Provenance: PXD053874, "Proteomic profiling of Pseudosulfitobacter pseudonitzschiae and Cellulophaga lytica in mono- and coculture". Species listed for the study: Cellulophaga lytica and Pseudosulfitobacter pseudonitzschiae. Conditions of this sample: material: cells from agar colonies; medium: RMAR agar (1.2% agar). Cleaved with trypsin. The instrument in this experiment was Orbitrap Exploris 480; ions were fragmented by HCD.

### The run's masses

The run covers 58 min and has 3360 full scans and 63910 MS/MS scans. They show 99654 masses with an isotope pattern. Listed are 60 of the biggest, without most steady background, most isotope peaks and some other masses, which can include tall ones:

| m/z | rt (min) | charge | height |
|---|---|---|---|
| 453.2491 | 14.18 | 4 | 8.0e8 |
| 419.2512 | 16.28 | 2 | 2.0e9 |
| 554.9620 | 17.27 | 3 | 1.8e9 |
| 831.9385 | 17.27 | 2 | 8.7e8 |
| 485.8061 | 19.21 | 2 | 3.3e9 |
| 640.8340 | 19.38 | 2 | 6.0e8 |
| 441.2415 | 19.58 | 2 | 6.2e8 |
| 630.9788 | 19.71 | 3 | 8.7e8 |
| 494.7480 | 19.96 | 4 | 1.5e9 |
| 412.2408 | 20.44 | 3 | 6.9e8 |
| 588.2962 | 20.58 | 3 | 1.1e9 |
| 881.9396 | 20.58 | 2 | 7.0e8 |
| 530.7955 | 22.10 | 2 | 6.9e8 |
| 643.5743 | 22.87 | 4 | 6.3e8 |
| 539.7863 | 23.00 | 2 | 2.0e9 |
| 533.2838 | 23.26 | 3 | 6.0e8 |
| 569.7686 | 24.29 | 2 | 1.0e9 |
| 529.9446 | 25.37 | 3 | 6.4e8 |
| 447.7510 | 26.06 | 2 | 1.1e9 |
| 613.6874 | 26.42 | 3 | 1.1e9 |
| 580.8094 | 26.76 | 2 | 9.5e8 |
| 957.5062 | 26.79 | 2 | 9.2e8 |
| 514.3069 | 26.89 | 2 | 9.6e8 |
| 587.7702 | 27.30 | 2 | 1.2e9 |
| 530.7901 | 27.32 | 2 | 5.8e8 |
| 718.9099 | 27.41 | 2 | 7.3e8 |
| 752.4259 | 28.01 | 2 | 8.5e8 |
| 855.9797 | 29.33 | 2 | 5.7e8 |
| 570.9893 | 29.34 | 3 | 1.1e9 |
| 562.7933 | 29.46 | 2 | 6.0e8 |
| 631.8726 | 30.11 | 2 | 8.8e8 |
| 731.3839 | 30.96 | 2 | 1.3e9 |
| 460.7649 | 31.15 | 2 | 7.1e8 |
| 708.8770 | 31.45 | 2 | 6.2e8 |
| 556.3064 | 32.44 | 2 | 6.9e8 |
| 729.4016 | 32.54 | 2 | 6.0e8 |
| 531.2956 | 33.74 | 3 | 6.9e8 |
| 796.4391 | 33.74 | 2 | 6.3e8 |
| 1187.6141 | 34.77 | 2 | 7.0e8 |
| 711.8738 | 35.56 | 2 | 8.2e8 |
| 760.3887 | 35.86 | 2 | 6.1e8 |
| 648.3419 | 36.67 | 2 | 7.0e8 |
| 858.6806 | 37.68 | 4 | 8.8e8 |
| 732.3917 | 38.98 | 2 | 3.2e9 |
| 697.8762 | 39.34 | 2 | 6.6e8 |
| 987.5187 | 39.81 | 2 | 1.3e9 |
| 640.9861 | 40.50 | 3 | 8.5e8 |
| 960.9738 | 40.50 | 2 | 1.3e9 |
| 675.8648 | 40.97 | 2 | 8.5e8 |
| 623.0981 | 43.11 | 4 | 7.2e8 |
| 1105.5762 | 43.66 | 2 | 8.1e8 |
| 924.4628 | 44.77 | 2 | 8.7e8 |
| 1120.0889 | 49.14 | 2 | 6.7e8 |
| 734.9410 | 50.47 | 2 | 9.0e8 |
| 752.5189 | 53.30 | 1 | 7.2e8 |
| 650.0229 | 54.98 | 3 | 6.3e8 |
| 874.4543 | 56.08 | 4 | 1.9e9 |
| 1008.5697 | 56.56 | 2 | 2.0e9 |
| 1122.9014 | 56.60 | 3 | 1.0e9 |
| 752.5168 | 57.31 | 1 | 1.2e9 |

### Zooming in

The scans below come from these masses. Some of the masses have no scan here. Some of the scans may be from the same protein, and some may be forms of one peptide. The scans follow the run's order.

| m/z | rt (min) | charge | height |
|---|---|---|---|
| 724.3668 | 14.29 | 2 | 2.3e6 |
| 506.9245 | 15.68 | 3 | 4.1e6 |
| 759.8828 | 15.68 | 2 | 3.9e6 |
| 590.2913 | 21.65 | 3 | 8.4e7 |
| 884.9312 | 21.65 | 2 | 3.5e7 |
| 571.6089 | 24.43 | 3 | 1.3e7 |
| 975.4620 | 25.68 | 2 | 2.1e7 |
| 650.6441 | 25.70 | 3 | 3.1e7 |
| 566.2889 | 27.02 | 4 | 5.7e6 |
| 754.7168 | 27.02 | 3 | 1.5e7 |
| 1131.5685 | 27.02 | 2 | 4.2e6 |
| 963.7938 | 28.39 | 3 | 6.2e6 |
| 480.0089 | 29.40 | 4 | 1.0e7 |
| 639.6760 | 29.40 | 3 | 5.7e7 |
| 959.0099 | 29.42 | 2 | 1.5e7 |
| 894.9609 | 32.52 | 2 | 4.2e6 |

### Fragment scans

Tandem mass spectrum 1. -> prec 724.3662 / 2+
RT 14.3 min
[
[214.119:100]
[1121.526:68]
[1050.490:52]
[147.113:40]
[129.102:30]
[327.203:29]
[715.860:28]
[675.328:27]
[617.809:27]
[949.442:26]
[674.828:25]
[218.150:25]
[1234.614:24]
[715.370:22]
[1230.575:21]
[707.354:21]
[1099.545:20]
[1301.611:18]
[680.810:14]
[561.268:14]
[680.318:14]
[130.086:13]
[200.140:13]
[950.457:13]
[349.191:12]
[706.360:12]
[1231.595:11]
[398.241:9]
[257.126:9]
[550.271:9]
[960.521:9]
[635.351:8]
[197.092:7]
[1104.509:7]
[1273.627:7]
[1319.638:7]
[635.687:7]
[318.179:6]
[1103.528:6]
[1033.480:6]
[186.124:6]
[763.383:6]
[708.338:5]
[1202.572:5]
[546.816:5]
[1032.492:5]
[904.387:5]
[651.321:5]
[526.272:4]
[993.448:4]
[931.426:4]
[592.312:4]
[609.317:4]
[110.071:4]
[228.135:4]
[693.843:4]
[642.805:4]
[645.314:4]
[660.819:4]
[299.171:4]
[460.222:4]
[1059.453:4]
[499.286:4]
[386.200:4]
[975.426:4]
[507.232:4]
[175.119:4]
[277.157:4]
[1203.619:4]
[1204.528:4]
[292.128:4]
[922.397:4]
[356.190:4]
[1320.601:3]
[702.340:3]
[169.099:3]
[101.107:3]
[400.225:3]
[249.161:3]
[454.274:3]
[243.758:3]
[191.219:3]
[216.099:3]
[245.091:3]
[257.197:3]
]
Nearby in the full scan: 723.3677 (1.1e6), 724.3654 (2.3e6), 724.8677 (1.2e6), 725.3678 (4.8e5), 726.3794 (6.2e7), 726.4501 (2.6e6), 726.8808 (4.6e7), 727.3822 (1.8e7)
First choice: VNIATGEREEMAK
Confidence: confident
Protein: Tetratricopeptide TPR_1 repeat-containing protein (Celly_2415, F0RHG6)
Peak annotations: 101.11 -> immonium K, 129.10 -> y1-H2O, 130.09 -> y1-NH3, 147.11 -> y1, 186.12 -> a2, 197.09 -> b2-NH3, 200.14 -> y2-H2O, 214.12 -> b2, 218.15 -> y2, 228.14 -> int NI, 299.17 -> int NIA, 327.20 -> b3, 349.19 -> y3, 398.24 -> b4, 460.22 -> y4-H2O, 499.29 -> b5, 550.27 -> b10^2, 561.27 -> y10^2, 617.81 -> y11^2, 642.81 -> b12-NH3^2, 674.83 -> y12^2, 675.33 -> y12^2 isotope, 715.86 -> p-NH3^2, 763.38 -> y6, 931.43 -> y8-H2O, 949.44 -> y8, 1050.49 -> y9, 1099.55 -> b10, 1103.53 -> y10-H2O, 1104.51 -> y10-NH3, 1121.53 -> y10, 1230.58 -> b11, 1234.61 -> y11, 1273.63 -> a12, 1301.61 -> b12

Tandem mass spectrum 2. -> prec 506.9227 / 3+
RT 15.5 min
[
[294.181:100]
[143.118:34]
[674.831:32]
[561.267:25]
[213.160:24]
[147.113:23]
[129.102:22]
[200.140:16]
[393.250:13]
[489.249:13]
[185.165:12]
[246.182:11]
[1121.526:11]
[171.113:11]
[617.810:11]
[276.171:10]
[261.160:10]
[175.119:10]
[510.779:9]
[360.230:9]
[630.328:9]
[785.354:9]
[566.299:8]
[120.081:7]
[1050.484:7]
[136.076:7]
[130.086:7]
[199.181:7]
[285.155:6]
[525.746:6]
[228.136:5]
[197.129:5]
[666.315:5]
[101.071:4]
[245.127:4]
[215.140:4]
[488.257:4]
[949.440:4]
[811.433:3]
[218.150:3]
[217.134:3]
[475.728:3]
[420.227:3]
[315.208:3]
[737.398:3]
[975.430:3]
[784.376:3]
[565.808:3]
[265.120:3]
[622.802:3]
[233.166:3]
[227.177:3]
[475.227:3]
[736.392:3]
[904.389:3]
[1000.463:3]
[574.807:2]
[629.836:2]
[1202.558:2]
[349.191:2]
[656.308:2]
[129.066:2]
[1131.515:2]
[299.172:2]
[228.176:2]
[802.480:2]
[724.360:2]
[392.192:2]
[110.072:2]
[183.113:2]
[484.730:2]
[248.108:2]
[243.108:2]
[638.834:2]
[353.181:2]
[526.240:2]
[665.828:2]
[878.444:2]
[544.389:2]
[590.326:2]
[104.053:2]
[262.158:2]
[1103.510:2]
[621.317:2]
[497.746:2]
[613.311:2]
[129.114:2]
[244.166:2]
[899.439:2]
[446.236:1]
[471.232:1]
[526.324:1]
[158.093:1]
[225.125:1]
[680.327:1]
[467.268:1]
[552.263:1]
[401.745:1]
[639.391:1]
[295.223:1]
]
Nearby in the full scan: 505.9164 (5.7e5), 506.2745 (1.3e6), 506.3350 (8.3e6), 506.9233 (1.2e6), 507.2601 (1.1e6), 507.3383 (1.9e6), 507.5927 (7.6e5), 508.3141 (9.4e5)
Compared with scan 1, this peptide measures about 71.03 Da heavier. Recurring here: scan 1's y2, y3, y8, y9, y10, y10^2, y11^2 and y12^2. Shifted by that mass: that scan's b2 to 285.16 (b3 here).
First choice: AVNIATGEREEMAK
Confidence: fairly confident
Protein: Tetratricopeptide TPR_1 repeat-containing protein (Celly_2415, F0RHG6)
Peak annotations: 104.05 -> immonium M, 129.10 -> y1-H2O, 129.11 -> immonium R, 130.09 -> y1-NH3, 143.12 -> a2, 147.11 -> y1, 171.11 -> b2, 200.14 -> y2-H2O, 218.15 -> y2, 285.16 -> b3, 299.17 -> int NIA, 349.19 -> y3, 475.23 -> y8^2, 475.73 -> y8^2 isotope, 525.75 -> y9^2, 552.26 -> y10-H2O^2, 561.27 -> y10^2, 617.81 -> y11^2, 665.83 -> y12-H2O^2, 666.32 -> y12-NH3^2, 674.83 -> y12^2, 724.36 -> y13^2, 949.44 -> y8, 1050.48 -> y9, 1103.51 -> y10-H2O, 1121.53 -> y10

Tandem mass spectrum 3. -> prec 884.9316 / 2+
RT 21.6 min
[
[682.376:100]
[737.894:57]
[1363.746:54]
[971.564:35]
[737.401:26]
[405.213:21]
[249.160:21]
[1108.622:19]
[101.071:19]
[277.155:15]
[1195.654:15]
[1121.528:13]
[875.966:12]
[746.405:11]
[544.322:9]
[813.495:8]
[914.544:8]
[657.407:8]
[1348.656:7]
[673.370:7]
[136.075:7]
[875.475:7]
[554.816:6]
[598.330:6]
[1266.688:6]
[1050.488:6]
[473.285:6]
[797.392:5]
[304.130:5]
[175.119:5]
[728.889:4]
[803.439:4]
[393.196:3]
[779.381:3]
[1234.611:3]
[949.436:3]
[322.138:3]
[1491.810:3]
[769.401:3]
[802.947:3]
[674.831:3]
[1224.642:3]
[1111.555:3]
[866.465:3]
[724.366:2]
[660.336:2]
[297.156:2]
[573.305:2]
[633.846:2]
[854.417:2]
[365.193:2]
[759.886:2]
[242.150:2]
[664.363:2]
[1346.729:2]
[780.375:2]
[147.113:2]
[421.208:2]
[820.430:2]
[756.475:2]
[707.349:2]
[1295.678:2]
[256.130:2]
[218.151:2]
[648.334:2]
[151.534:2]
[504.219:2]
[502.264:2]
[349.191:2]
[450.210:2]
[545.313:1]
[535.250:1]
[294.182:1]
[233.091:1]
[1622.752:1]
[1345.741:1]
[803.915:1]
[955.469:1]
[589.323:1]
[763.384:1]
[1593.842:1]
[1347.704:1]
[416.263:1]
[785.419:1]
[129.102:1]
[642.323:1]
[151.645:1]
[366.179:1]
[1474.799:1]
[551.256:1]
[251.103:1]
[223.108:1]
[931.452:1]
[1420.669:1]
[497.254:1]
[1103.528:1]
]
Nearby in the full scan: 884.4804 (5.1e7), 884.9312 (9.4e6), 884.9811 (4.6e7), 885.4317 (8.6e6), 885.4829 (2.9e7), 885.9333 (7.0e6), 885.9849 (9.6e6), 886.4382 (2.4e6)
Compared with scan 2, the neutral mass is about 250.10 Da heavier. Shared peaks include that scan's y1, y2, y3, y8, y9, y10, y12^2 and y13^2. Shifted by that mass: scan 2's b2 to 421.21 (b4 here), b3 to 535.25 (b5 here).
First choice: YSAVNIATGEREEMAK
Confidence: fairly confident
Protein: Tetratricopeptide TPR_1 repeat-containing protein (Celly_2415, F0RHG6)
Peak annotations: 129.10 -> y1-H2O, 136.08 -> immonium Y, 147.11 -> y1, 218.15 -> y2, 223.11 -> a2, 233.09 -> b2-H2O, 251.10 -> b2, 304.13 -> b3-H2O, 322.14 -> b3, 349.19 -> y3, 421.21 -> b4, 535.25 -> b5, 648.33 -> b6, 674.83 -> y12^2, 724.37 -> y13^2, 759.89 -> y14^2, 763.38 -> y6, 820.43 -> b8, 949.44 -> y8, 1050.49 -> y9, 1103.53 -> y10-H2O, 1121.53 -> y10, 1234.61 -> y11, 1348.66 -> y12, 1420.67 -> b13, 1622.75 -> b15

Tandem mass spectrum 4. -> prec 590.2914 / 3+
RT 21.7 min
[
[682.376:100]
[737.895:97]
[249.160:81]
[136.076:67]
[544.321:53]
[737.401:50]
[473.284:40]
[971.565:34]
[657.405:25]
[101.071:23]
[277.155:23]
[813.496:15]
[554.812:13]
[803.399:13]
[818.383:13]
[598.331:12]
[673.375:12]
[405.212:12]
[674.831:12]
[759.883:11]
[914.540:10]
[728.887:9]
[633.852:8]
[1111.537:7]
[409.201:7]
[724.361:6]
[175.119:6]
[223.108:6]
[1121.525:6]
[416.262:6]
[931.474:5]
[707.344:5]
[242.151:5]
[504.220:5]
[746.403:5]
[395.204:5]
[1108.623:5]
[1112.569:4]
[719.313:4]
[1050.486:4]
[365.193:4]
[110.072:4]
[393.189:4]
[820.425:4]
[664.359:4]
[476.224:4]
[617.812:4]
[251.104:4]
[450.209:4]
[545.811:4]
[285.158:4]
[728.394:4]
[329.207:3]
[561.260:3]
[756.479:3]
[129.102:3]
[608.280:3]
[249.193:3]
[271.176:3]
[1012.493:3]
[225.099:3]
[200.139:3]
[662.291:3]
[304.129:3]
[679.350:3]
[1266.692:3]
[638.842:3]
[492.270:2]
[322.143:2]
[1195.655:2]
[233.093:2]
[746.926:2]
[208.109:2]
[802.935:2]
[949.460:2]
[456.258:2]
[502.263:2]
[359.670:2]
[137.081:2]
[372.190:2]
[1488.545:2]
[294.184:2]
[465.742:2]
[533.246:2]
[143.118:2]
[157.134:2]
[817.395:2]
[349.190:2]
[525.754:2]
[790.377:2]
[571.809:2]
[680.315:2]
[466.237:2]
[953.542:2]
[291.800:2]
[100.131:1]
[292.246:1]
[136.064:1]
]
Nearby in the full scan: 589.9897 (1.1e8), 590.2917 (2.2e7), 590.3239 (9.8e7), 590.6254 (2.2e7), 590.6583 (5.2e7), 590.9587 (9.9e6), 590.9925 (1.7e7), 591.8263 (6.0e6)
The same neutral mass as scan 3, at another charge and at about the same time. Shared peaks include scan 3's b3, b8, y3, y9, y10, y12^2, y13^2 and y14^2.
First choice: YSAVNIATGEREEMAK
Confidence: confident
Protein: Tetratricopeptide TPR_1 repeat-containing protein (Celly_2415, F0RHG6)
Peak annotations: 129.10 -> y1-H2O, 136.08 -> immonium Y, 137.08 -> immonium Y isotope, 200.14 -> y2-H2O, 223.11 -> a2, 233.09 -> b2-H2O, 251.10 -> b2, 304.13 -> b3-H2O, 322.14 -> b3, 349.19 -> y3, 525.75 -> y9^2, 561.26 -> y10^2, 617.81 -> y11^2, 674.83 -> y12^2, 724.36 -> y13^2, 759.88 -> y14^2, 803.40 -> y15^2, 820.43 -> b8, 1050.49 -> y9, 1121.53 -> y10

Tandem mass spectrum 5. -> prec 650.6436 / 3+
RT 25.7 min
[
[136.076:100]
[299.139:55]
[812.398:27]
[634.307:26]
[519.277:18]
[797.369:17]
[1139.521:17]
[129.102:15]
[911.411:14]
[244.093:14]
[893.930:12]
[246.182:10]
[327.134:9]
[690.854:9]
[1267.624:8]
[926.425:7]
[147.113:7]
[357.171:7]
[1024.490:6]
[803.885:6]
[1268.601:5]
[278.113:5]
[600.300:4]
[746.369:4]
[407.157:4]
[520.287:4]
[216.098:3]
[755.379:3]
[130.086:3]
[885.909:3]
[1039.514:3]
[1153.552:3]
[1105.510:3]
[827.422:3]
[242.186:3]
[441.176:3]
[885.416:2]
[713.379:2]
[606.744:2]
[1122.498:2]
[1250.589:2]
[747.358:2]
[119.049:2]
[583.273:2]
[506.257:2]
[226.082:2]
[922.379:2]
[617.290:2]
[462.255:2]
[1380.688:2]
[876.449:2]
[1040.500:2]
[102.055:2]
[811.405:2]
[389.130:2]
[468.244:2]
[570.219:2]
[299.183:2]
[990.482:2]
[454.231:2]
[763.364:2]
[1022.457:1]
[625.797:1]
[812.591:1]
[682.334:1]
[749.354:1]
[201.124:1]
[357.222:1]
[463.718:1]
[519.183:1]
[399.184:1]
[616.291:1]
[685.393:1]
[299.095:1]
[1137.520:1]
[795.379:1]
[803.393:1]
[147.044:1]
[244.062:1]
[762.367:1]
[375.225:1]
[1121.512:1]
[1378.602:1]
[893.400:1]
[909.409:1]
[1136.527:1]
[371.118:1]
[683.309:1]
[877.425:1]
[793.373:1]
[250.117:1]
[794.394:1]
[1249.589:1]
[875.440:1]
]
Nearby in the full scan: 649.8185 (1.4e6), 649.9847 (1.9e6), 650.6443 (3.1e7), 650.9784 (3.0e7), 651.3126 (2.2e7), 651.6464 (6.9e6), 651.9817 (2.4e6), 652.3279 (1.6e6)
First choice: YYNELKDINYDGSEVK
Confidence: confident
Protein: Tetratricopeptide TPR_1 repeat-containing protein (Celly_2415, F0RHG6)
Peak annotations: 102.06 -> immonium E, 129.10 -> y1-H2O, 130.09 -> y1-NH3, 136.08 -> immonium Y, 147.11 -> y1, 216.10 -> int NE-CO, 226.08 -> int NE-H2O, 242.19 -> int LK, 244.09 -> int NE, 246.18 -> y2, 250.12 -> int YN-CO, 278.11 -> int YN, 299.14 -> a2, 327.13 -> b2, 375.23 -> y3, 389.13 -> int DGSE, 399.18 -> y7^2, 407.16 -> int YNE, 441.18 -> b3, 462.26 -> y4, 463.72 -> b7^2, 519.28 -> y5, 570.22 -> b4, 616.29 -> y6-H2O, 625.80 -> y11-NH3^2, 634.31 -> y6, 682.33 -> y12-NH3^2, 683.31 -> b5, 690.85 -> y12^2, 746.37 -> y13-H2O^2, 755.38 -> y13^2, 797.37 -> y7, 803.39 -> y14-H2O^2, 803.89 -> y14-NH3^2, 811.41 -> b6, 812.40 -> y14^2, 885.42 -> y15-NH3^2, 893.40 -> y8-H2O, 893.93 -> y15^2, 909.41 -> b7-NH3, 911.41 -> y8, 926.43 -> b7, 1024.49 -> y9, 1039.51 -> b8, 1121.51 -> y10-H2O, 1122.50 -> y10-NH3, 1136.53 -> b9-NH3, 1139.52 -> y10, 1153.55 -> b9, 1250.59 -> y11-NH3, 1267.62 -> y11, 1380.69 -> y12

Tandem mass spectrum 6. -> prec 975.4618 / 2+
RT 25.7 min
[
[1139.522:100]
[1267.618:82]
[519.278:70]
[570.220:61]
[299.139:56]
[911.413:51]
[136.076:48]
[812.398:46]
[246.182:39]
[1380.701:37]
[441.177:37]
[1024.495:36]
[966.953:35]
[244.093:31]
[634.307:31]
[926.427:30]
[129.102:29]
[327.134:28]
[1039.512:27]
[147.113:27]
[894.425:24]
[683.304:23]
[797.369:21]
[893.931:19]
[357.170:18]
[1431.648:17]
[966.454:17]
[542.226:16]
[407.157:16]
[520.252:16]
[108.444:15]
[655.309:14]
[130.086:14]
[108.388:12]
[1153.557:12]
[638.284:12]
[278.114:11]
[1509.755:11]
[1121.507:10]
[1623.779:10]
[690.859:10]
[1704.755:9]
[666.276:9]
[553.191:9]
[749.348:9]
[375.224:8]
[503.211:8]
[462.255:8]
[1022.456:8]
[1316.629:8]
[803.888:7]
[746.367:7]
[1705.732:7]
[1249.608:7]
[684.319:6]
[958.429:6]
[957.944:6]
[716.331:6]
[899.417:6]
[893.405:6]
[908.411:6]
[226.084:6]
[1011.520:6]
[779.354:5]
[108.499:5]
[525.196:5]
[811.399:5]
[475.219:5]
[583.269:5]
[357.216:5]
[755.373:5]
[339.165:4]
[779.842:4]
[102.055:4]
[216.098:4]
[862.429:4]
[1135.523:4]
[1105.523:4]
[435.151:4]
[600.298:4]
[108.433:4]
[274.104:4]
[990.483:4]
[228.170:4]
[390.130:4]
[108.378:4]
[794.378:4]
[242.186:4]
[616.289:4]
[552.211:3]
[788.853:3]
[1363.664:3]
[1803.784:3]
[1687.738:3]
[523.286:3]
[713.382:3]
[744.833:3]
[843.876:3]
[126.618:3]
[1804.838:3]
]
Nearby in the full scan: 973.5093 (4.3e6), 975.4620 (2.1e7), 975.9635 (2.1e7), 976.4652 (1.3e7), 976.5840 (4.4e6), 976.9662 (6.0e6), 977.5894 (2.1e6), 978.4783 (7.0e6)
The same neutral mass as scan 5, at another charge and at about the same time. Recurring here: scan 5's y9, y10, y11, y12, y12^2, y13^2, y14^2 and y15^2.
First choice: YYNELKDINYDGSEVK
Confidence: confident
Protein: Tetratricopeptide TPR_1 repeat-containing protein (Celly_2415, F0RHG6)
Peak annotations: 102.06 -> immonium E, 129.10 -> y1-H2O, 130.09 -> y1-NH3, 136.08 -> immonium Y, 147.11 -> y1, 216.10 -> int NE-CO, 226.08 -> int NE-H2O, 228.17 -> y2-H2O, 242.19 -> int LK, 244.09 -> int NE, 246.18 -> y2, 274.10 -> int GSE, 278.11 -> int YN, 299.14 -> a2, 327.13 -> b2, 357.22 -> y3-H2O, 375.22 -> y3, 407.16 -> int YNE, 441.18 -> b3, 462.26 -> y4, 519.28 -> y5, 542.23 -> a4, 552.21 -> b4-H2O, 553.19 -> b4-NH3, 570.22 -> b4, 616.29 -> y6-H2O, 634.31 -> y6, 655.31 -> a5, 666.28 -> b5-NH3, 683.30 -> b5, 690.86 -> y12^2, 716.33 -> b11^2, 744.83 -> b12^2, 746.37 -> y13-H2O^2, 755.37 -> y13^2, 779.35 -> y7-H2O, 779.84 -> b13-NH3^2, 794.38 -> b6-NH3, 797.37 -> y7, 803.89 -> y14-NH3^2, 811.40 -> b6, 812.40 -> y14^2, 843.88 -> b14-H2O^2, 893.41 -> y8-H2O, 893.93 -> y15^2, 894.43 -> y15^2 isotope, 908.41 -> b7-H2O, 911.41 -> y8, 926.43 -> b7, 966.45 -> p-H2O^2, 966.95 -> p-NH3^2, 1011.52 -> a8, 1024.50 -> y9, 1039.51 -> b8, 1121.51 -> y10-H2O, 1139.52 -> y10, 1153.56 -> b9, 1249.61 -> y11-H2O, 1267.62 -> y11, 1316.63 -> b10, 1363.66 -> y12-NH3, 1380.70 -> y12, 1431.65 -> b11, 1509.76 -> y13, 1623.78 -> y14, 1704.76 -> b14

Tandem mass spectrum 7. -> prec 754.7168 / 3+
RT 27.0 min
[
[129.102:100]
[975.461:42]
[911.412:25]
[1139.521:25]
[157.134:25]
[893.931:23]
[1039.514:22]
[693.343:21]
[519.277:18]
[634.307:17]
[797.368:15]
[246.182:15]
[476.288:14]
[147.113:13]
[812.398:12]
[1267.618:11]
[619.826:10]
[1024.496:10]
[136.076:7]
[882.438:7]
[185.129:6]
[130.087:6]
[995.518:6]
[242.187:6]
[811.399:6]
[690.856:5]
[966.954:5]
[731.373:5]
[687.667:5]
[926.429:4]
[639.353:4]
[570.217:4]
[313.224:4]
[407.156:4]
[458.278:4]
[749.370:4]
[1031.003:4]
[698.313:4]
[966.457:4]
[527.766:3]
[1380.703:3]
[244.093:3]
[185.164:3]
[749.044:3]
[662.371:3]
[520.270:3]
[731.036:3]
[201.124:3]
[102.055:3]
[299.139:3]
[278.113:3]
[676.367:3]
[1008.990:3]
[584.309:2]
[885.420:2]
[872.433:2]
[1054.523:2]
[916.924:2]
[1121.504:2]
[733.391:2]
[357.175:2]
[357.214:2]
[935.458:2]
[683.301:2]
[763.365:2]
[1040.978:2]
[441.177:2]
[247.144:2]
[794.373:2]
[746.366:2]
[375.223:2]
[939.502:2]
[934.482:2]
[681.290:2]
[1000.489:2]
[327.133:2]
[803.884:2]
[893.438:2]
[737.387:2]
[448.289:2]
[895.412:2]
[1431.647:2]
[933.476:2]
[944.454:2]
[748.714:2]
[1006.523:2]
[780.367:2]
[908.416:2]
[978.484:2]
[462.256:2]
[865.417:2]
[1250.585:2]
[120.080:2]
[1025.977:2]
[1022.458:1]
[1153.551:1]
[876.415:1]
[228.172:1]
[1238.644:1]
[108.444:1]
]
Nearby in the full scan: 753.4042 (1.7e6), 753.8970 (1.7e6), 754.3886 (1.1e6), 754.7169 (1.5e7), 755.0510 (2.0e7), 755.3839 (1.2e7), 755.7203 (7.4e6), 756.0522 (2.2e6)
Against scan 6, this peptide measures about 312.22 Da heavier. Recurring here: that scan's y8, y9, y10, y11, y12, y12^2, y14^2 and y15^2. Shifted by that mass, divided by the ion's charge: that scan's b2 to 639.35 (b5 here), b4 to 882.44 (b7 here), b5 to 995.52 (b8 here), b7 to 1238.64 (b10 here), b11^2 to 872.43 (b14^2 here).
First choice: ALKYYNELKDINYDGSEVK
Confidence: confident
Protein: Tetratricopeptide TPR_1 repeat-containing protein (Celly_2415, F0RHG6)
Peak annotations: 102.06 -> immonium E, 129.10 -> y1-H2O, 130.09 -> y1-NH3, 136.08 -> immonium Y, 147.11 -> y1, 157.13 -> a2, 185.13 -> b2, 228.17 -> y2-H2O, 242.19 -> int LK, 244.09 -> int NE, 246.18 -> y2, 278.11 -> int YN, 299.14 -> int YY-CO, 313.22 -> b3, 327.13 -> int YY, 357.18 -> int NEL, 357.21 -> y3-H2O, 375.22 -> y3, 407.16 -> int YNE, 441.18 -> int YYN, 448.29 -> a4, 458.28 -> b4-H2O, 462.26 -> y4, 476.29 -> b4, 519.28 -> y5, 570.22 -> int YYNE, 619.83 -> b10^2, 634.31 -> y6, 639.35 -> b5, 676.37 -> b11^2, 690.86 -> y12^2, 693.34 -> y17^3, 731.04 -> y18^3, 731.37 -> y18^3 isotope, 733.39 -> b12^2, 746.37 -> y13-H2O^2, 748.71 -> p-H2O^3, 749.04 -> p-NH3^3, 797.37 -> y7, 803.88 -> y14-NH3^2, 812.40 -> y14^2, 865.42 -> b7-NH3, 872.43 -> b14^2, 882.44 -> b7, 885.42 -> y15-NH3^2, 893.93 -> y15^2, 911.41 -> y8, 935.46 -> b16-H2O^2, 944.45 -> b16^2, 966.46 -> y16-H2O^2, 966.95 -> y16-NH3^2, 975.46 -> y16^2, 995.52 -> b8, 1008.99 -> b17^2, 1024.50 -> y9, 1031.00 -> y17-NH3^2, 1039.51 -> y17^2, 1121.50 -> y10-H2O, 1139.52 -> y10, 1238.64 -> b10, 1250.59 -> y11-NH3, 1267.62 -> y11, 1380.70 -> y12

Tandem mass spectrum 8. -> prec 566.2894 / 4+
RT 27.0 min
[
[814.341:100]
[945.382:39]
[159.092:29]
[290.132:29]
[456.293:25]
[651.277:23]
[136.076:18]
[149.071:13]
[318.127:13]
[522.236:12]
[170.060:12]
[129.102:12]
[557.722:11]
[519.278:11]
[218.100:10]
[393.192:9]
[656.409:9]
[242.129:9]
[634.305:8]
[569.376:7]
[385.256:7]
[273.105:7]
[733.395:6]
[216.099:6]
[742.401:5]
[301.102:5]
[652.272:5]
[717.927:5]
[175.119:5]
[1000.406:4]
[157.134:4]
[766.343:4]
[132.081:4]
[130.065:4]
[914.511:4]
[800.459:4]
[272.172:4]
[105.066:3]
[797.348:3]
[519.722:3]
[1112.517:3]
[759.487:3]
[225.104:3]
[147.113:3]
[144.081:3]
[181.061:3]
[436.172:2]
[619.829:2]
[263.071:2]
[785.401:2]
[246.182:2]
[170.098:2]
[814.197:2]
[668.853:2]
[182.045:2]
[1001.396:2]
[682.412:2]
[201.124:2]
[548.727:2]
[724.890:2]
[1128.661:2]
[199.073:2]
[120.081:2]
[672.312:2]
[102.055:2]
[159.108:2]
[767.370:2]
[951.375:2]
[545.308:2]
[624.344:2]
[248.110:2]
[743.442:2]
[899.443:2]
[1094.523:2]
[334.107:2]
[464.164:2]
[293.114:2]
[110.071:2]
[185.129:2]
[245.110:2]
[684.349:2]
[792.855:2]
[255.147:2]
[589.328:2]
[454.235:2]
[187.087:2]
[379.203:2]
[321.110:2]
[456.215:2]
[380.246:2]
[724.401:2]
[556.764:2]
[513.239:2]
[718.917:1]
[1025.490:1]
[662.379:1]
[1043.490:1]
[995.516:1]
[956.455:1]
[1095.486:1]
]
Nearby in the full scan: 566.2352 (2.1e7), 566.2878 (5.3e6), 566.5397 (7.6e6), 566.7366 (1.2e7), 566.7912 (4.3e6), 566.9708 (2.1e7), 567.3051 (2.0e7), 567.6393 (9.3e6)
Same neutral mass as scan 7, in a different charge state and at about the same time. Shared peaks include that scan's b2, b8, b10^2, b12^2, y1, y2, y5 and y6.
First choice: ALKYYNELKDINYDGSEVK
Confidence: fairly confident
Protein: Tetratricopeptide TPR_1 repeat-containing protein (Celly_2415, F0RHG6)
Peak annotations: 102.06 -> immonium E, 129.10 -> y1-H2O, 136.08 -> immonium Y, 147.11 -> y1, 157.13 -> a2, 185.13 -> b2, 246.18 -> y2, 456.22 -> y8^2, 519.28 -> y5, 619.83 -> b10^2, 634.31 -> y6, 733.40 -> b12^2, 995.52 -> b8
Likely co-fragmented peptide: SQFAHTLNGSSLALPR, 3+, precursor 566.97. Ions: 175.12 -> y1, 216.10 -> b2, 272.17 -> y2, 385.26 -> y3, 456.29 -> y4, 569.38 -> y5, 656.41 -> y6, 672.31 -> b6, 743.44 -> y7, 785.40 -> b7, 899.44 -> b8, 914.51 -> y9, 1043.49 -> b10

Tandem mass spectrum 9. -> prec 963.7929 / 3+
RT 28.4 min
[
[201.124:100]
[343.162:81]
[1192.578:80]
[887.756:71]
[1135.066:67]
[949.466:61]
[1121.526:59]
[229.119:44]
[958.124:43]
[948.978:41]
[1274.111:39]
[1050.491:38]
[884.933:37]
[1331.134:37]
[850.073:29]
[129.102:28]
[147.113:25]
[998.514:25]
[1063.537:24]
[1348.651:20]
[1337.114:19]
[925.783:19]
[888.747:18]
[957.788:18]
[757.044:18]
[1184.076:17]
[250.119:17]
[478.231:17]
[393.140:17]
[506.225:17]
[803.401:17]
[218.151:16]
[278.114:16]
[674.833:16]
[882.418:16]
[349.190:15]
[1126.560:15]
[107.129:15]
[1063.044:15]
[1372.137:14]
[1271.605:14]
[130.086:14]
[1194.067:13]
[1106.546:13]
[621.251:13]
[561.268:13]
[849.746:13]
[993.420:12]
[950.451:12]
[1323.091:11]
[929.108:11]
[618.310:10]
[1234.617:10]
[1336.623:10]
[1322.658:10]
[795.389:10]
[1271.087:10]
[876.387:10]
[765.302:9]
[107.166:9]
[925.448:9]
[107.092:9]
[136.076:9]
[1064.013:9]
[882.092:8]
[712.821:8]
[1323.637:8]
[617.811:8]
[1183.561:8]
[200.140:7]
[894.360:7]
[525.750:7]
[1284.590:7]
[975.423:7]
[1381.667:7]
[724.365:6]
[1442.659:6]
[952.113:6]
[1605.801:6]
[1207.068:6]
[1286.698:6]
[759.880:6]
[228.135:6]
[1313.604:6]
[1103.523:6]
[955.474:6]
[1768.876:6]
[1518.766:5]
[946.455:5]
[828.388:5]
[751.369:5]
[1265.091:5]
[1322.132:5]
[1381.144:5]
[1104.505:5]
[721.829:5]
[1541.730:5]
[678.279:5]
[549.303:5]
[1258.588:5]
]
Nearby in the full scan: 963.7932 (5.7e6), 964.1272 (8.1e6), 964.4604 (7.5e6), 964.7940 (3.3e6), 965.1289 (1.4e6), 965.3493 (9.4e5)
Relative to scan 4, this peptide measures about 1120.50 Da heavier. The peaks in common include scan 4's y3, y9, y9^2, y11^2, y12^2, y13^2, y14^2 and y15^2. Moved by the same mass: that scan's b3 to 1442.66 (b13 here).
First choice: DINYDGSEVKYSAVNIATGEREEMAK
Confidence: confident
Protein: Tetratricopeptide TPR_1 repeat-containing protein (Celly_2415, F0RHG6)
Peak annotations: 129.10 -> y1-H2O, 130.09 -> y1-NH3, 136.08 -> immonium Y, 147.11 -> y1, 200.14 -> y2-H2O, 201.12 -> a2, 218.15 -> y2, 228.14 -> int IN, 229.12 -> b2, 250.12 -> int NY-CO, 278.11 -> int NY, 343.16 -> b3, 349.19 -> y3, 393.14 -> int NYD, 478.23 -> y4, 506.23 -> b4, 525.75 -> y9^2, 561.27 -> b10^2, 617.81 -> y11^2, 618.31 -> y11^2 isotope, 621.25 -> b5, 674.83 -> y12^2, 678.28 -> b6, 712.82 -> b13-H2O^2, 721.83 -> b13^2, 724.37 -> y13^2, 751.37 -> y14-NH3^2, 759.88 -> y14^2, 765.30 -> b7, 803.40 -> y15^2, 828.39 -> b15^2, 849.75 -> y23^3, 850.07 -> y23^3 isotope, 884.93 -> b16^2, 887.76 -> y24^3, 894.36 -> b8, 925.45 -> y25^3, 925.78 -> y25^3 isotope, 948.98 -> y17^2, 957.79 -> p-H2O^3, 958.12 -> p-NH3^3, 975.42 -> b9-H2O, 993.42 -> b9, 998.51 -> y18^2, 1050.49 -> y9, 1063.04 -> y19^2, 1063.54 -> y19^2 isotope, 1064.01 -> b20^2, 1103.52 -> y10-H2O, 1104.51 -> b10-NH3, 1106.55 -> y20^2, 1121.53 -> b10, 1126.56 -> y21-NH3^2, 1135.07 -> y21^2, 1183.56 -> y22-H2O^2, 1184.08 -> y22-NH3^2, 1192.58 -> y22^2, 1234.62 -> y11, 1265.09 -> y23-H2O^2, 1271.09 -> b23^2, 1274.11 -> y23^2, 1284.59 -> b11, 1322.13 -> y24-H2O^2, 1331.13 -> y24^2, 1336.62 -> b24^2, 1337.11 -> b24^2 isotope, 1348.65 -> y12, 1372.14 -> b25^2, 1442.66 -> b13, 1518.77 -> y14, 1541.73 -> b14, 1605.80 -> y15, 1768.88 -> y16

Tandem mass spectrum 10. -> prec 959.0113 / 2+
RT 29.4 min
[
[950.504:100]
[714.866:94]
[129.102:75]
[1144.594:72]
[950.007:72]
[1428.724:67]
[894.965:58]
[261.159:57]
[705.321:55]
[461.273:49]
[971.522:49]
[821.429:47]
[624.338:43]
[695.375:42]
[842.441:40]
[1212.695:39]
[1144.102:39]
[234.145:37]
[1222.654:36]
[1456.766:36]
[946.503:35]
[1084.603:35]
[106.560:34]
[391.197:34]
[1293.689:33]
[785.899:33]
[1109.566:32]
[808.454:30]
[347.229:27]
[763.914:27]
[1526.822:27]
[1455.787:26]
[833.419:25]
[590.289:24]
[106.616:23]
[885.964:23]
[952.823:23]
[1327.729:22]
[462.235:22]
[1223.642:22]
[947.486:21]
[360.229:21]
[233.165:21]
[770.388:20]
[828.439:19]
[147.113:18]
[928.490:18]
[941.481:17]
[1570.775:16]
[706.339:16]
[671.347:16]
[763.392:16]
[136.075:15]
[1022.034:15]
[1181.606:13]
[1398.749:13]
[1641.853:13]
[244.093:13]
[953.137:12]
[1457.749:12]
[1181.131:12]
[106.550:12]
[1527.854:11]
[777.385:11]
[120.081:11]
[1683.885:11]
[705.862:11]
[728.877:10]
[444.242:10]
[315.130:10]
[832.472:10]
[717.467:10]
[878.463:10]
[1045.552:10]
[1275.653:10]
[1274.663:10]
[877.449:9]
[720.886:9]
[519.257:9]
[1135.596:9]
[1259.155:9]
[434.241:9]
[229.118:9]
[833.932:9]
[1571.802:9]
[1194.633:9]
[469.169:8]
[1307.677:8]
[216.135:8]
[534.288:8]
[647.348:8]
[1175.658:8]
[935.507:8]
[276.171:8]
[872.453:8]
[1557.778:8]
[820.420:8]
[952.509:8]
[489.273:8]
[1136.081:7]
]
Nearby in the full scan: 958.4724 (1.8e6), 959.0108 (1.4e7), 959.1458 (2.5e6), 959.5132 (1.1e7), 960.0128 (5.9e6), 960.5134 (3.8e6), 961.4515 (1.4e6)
First choice: KFDAGADKLYLAYNLSK
Confidence: confident
Protein: Tetratricopeptide TPR_1 repeat-containing protein (Celly_2415, F0RHG6)
Peak annotations: 120.08 -> immonium F, 129.10 -> y1-H2O, 136.08 -> immonium Y, 147.11 -> y1, 216.14 -> y2-H2O, 234.15 -> y2, 244.09 -> int DAG, 276.17 -> b2, 315.13 -> int DAGA, 347.23 -> y3, 391.20 -> b3, 434.24 -> a4, 444.24 -> y4-NH3, 461.27 -> y4, 462.24 -> b4, 519.26 -> b5, 534.29 -> y9-NH3^2, 590.29 -> b6, 624.34 -> y5, 647.35 -> b12^2, 695.38 -> y6, 705.32 -> b7, 728.88 -> b13^2, 763.91 -> y14^2, 777.39 -> b14-NH3^2, 785.90 -> b14^2, 808.45 -> y7, 821.43 -> y15^2, 833.42 -> b8, 833.93 -> b15-NH3^2, 842.44 -> b15^2, 877.45 -> b16-NH3^2, 885.96 -> b16^2, 894.97 -> y16^2, 928.49 -> b9-H2O, 946.50 -> b9, 950.01 -> p-H2O^2, 950.50 -> p-NH3^2, 971.52 -> y8, 1084.60 -> y9, 1109.57 -> b10, 1212.70 -> y10, 1222.65 -> b11, 1293.69 -> b12, 1327.73 -> y11, 1398.75 -> y12, 1455.79 -> y13, 1456.77 -> b13, 1526.82 -> y14, 1641.85 -> y15, 1683.89 -> b15

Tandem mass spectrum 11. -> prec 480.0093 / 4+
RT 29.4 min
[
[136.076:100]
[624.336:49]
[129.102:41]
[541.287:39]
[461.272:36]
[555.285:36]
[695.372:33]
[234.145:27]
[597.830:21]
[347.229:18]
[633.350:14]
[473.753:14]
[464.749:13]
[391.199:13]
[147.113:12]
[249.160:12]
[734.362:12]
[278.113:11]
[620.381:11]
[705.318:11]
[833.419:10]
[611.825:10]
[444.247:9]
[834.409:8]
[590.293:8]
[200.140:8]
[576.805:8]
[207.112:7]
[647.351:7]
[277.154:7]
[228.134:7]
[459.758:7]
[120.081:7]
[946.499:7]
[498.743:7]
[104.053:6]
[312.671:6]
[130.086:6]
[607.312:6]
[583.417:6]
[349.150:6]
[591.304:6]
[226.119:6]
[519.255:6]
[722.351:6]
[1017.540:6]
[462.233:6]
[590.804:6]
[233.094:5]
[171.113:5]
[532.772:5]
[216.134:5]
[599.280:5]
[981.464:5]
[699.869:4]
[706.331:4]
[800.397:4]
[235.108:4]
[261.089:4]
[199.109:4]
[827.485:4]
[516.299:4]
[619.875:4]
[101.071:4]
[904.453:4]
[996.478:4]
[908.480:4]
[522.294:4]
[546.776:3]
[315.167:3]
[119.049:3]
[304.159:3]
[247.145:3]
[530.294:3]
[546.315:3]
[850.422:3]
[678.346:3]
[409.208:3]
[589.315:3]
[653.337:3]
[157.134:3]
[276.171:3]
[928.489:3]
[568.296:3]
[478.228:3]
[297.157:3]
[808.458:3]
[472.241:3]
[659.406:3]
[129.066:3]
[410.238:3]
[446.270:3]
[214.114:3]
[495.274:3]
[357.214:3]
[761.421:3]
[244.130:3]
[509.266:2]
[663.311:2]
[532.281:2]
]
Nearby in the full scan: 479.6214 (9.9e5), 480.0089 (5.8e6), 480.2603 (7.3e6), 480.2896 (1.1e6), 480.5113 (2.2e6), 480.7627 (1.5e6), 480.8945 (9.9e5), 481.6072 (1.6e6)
Same neutral mass as scan 10, at another charge and at about the same time. Recurring here: that scan's b12^2, y1, y2, y3, y4, y5, y6 and y7.
First choice: KFDAGADKLYLAYNLSK
Confidence: confident
Protein: Tetratricopeptide TPR_1 repeat-containing protein (Celly_2415, F0RHG6)
Peak annotations: 101.07 -> int AG-CO, 120.08 -> immonium F, 129.07 -> int AG, 129.10 -> y1-H2O, 130.09 -> y1-NH3, 136.08 -> immonium Y, 147.11 -> y1, 200.14 -> int NL-CO, 207.11 -> int AY-CO, 216.13 -> y2-H2O, 228.13 -> int NL, 234.15 -> y2, 235.11 -> int AY, 244.13 -> int DK, 249.16 -> int LY-CO, 276.17 -> b2, 277.15 -> int LY, 278.11 -> int YN, 304.16 -> y5-NH3^2, 312.67 -> y5^2, 315.17 -> int ADK, 347.23 -> y3, 349.15 -> int AYN, 357.21 -> int DKL, 391.20 -> b3, 444.25 -> y4-NH3, 461.27 -> y4, 462.23 -> b4, 464.75 -> b9-H2O^2, 473.75 -> b9^2, 478.23 -> int YNLS, 519.26 -> b5, 546.78 -> b10-NH3^2, 555.29 -> b10^2, 590.29 -> b6, 607.31 -> y5-NH3, 611.83 -> b11^2, 624.34 -> y5, 647.35 -> b12^2, 678.35 -> y6-NH3, 695.37 -> y6, 705.32 -> b7, 808.46 -> y7, 833.42 -> b8, 928.49 -> b9-H2O, 946.50 -> b9

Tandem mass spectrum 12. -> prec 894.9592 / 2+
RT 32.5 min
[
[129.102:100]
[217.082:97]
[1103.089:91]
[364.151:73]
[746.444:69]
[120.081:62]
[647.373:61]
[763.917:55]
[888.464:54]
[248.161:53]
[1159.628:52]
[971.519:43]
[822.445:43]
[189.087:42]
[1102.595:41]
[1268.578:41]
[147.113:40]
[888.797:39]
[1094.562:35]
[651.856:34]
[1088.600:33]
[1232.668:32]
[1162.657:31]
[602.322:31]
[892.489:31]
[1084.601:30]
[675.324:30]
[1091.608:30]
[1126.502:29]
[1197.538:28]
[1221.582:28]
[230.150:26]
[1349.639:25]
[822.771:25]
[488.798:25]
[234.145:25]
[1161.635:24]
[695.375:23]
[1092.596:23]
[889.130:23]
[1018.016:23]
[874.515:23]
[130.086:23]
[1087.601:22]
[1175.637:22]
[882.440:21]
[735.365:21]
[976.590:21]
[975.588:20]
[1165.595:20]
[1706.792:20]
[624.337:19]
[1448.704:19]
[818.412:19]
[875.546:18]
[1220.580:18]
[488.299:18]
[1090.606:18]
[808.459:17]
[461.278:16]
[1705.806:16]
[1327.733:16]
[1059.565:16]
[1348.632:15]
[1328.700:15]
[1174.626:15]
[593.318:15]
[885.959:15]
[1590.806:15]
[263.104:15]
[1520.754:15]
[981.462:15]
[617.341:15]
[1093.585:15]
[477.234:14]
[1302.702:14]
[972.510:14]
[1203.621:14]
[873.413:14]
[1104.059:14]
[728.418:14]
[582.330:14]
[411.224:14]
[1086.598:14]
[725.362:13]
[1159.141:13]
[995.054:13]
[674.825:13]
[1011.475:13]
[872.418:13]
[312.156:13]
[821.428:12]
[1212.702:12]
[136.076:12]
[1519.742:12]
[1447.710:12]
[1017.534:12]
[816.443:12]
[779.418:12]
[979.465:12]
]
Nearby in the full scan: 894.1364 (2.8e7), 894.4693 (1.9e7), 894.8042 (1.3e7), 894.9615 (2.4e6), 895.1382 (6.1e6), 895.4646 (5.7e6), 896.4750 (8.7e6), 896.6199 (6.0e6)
Against scan 10, this peptide measures about 128.10 Da lighter. The peaks in common include that scan's y6, y7, y8, y9, y10, y11, y14^2 and y15^2. Moved by the same mass: scan 10's b9 to 818.41 (b8 here), b10 to 981.46 (b9 here), b11 to 1094.56 (b10 here), b12 to 1165.60 (b11 here).
First choice: FDAGADKLYLAYNLSK
Confidence: fairly confident
Protein: Tetratricopeptide TPR_1 repeat-containing protein (Celly_2415, F0RHG6)
Peak annotations: 120.08 -> immonium F, 129.10 -> y1-H2O, 130.09 -> y1-NH3, 136.08 -> immonium Y, 147.11 -> y1, 234.15 -> y2, 263.10 -> b2, 461.28 -> y4, 624.34 -> y5, 695.38 -> y6, 763.92 -> y14^2, 808.46 -> y7, 818.41 -> b8, 821.43 -> y15^2, 885.96 -> p-H2O^2, 971.52 -> y8, 981.46 -> b9, 1084.60 -> y9, 1094.56 -> b10, 1165.60 -> b11, 1212.70 -> y10, 1327.73 -> y11

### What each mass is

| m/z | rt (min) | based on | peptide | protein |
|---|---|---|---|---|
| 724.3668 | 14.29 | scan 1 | VNIATGEREEMAK | Tetratricopeptide TPR_1 repeat-containing protein (F0RHG6) |
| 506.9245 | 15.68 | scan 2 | AVNIATGEREEMAK | Tetratricopeptide TPR_1 repeat-containing protein (F0RHG6) |
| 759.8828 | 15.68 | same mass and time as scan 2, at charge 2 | AVNIATGEREEMAK | Tetratricopeptide TPR_1 repeat-containing protein (F0RHG6) |
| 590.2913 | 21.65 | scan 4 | YSAVNIATGEREEMAK | Tetratricopeptide TPR_1 repeat-containing protein (F0RHG6) |
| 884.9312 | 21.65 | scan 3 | YSAVNIATGEREEMAK | Tetratricopeptide TPR_1 repeat-containing protein (F0RHG6) |
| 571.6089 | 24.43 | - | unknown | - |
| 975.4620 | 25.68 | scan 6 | YYNELKDINYDGSEVK | Tetratricopeptide TPR_1 repeat-containing protein (F0RHG6) |
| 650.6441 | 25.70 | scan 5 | YYNELKDINYDGSEVK | Tetratricopeptide TPR_1 repeat-containing protein (F0RHG6) |
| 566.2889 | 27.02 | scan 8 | ALKYYNELKDINYDGSEVK | Tetratricopeptide TPR_1 repeat-containing protein (F0RHG6) |
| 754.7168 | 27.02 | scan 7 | ALKYYNELKDINYDGSEVK | Tetratricopeptide TPR_1 repeat-containing protein (F0RHG6) |
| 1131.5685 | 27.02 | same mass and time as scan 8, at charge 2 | ALKYYNELKDINYDGSEVK | Tetratricopeptide TPR_1 repeat-containing protein (F0RHG6) |
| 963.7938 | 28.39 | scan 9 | DINYDGSEVKYSAVNIATGEREEMAK | Tetratricopeptide TPR_1 repeat-containing protein (F0RHG6) |
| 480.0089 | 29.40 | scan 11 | KFDAGADKLYLAYNLSK | Tetratricopeptide TPR_1 repeat-containing protein (F0RHG6) |
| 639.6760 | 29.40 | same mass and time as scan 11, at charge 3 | KFDAGADKLYLAYNLSK | Tetratricopeptide TPR_1 repeat-containing protein (F0RHG6) |
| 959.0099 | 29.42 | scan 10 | KFDAGADKLYLAYNLSK | Tetratricopeptide TPR_1 repeat-containing protein (F0RHG6) |
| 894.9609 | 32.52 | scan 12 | FDAGADKLYLAYNLSK | Tetratricopeptide TPR_1 repeat-containing protein (F0RHG6) |

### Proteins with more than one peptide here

- Scans 1, 2, 3, 4, 5, 6, 7, 8, 9, 10, 11 and 12: 8 peptides of Tetratricopeptide TPR_1 repeat-containing protein (Celly_2415, F0RHG6). These scans cover residues 131-147 and 169-203 of its 421 residues.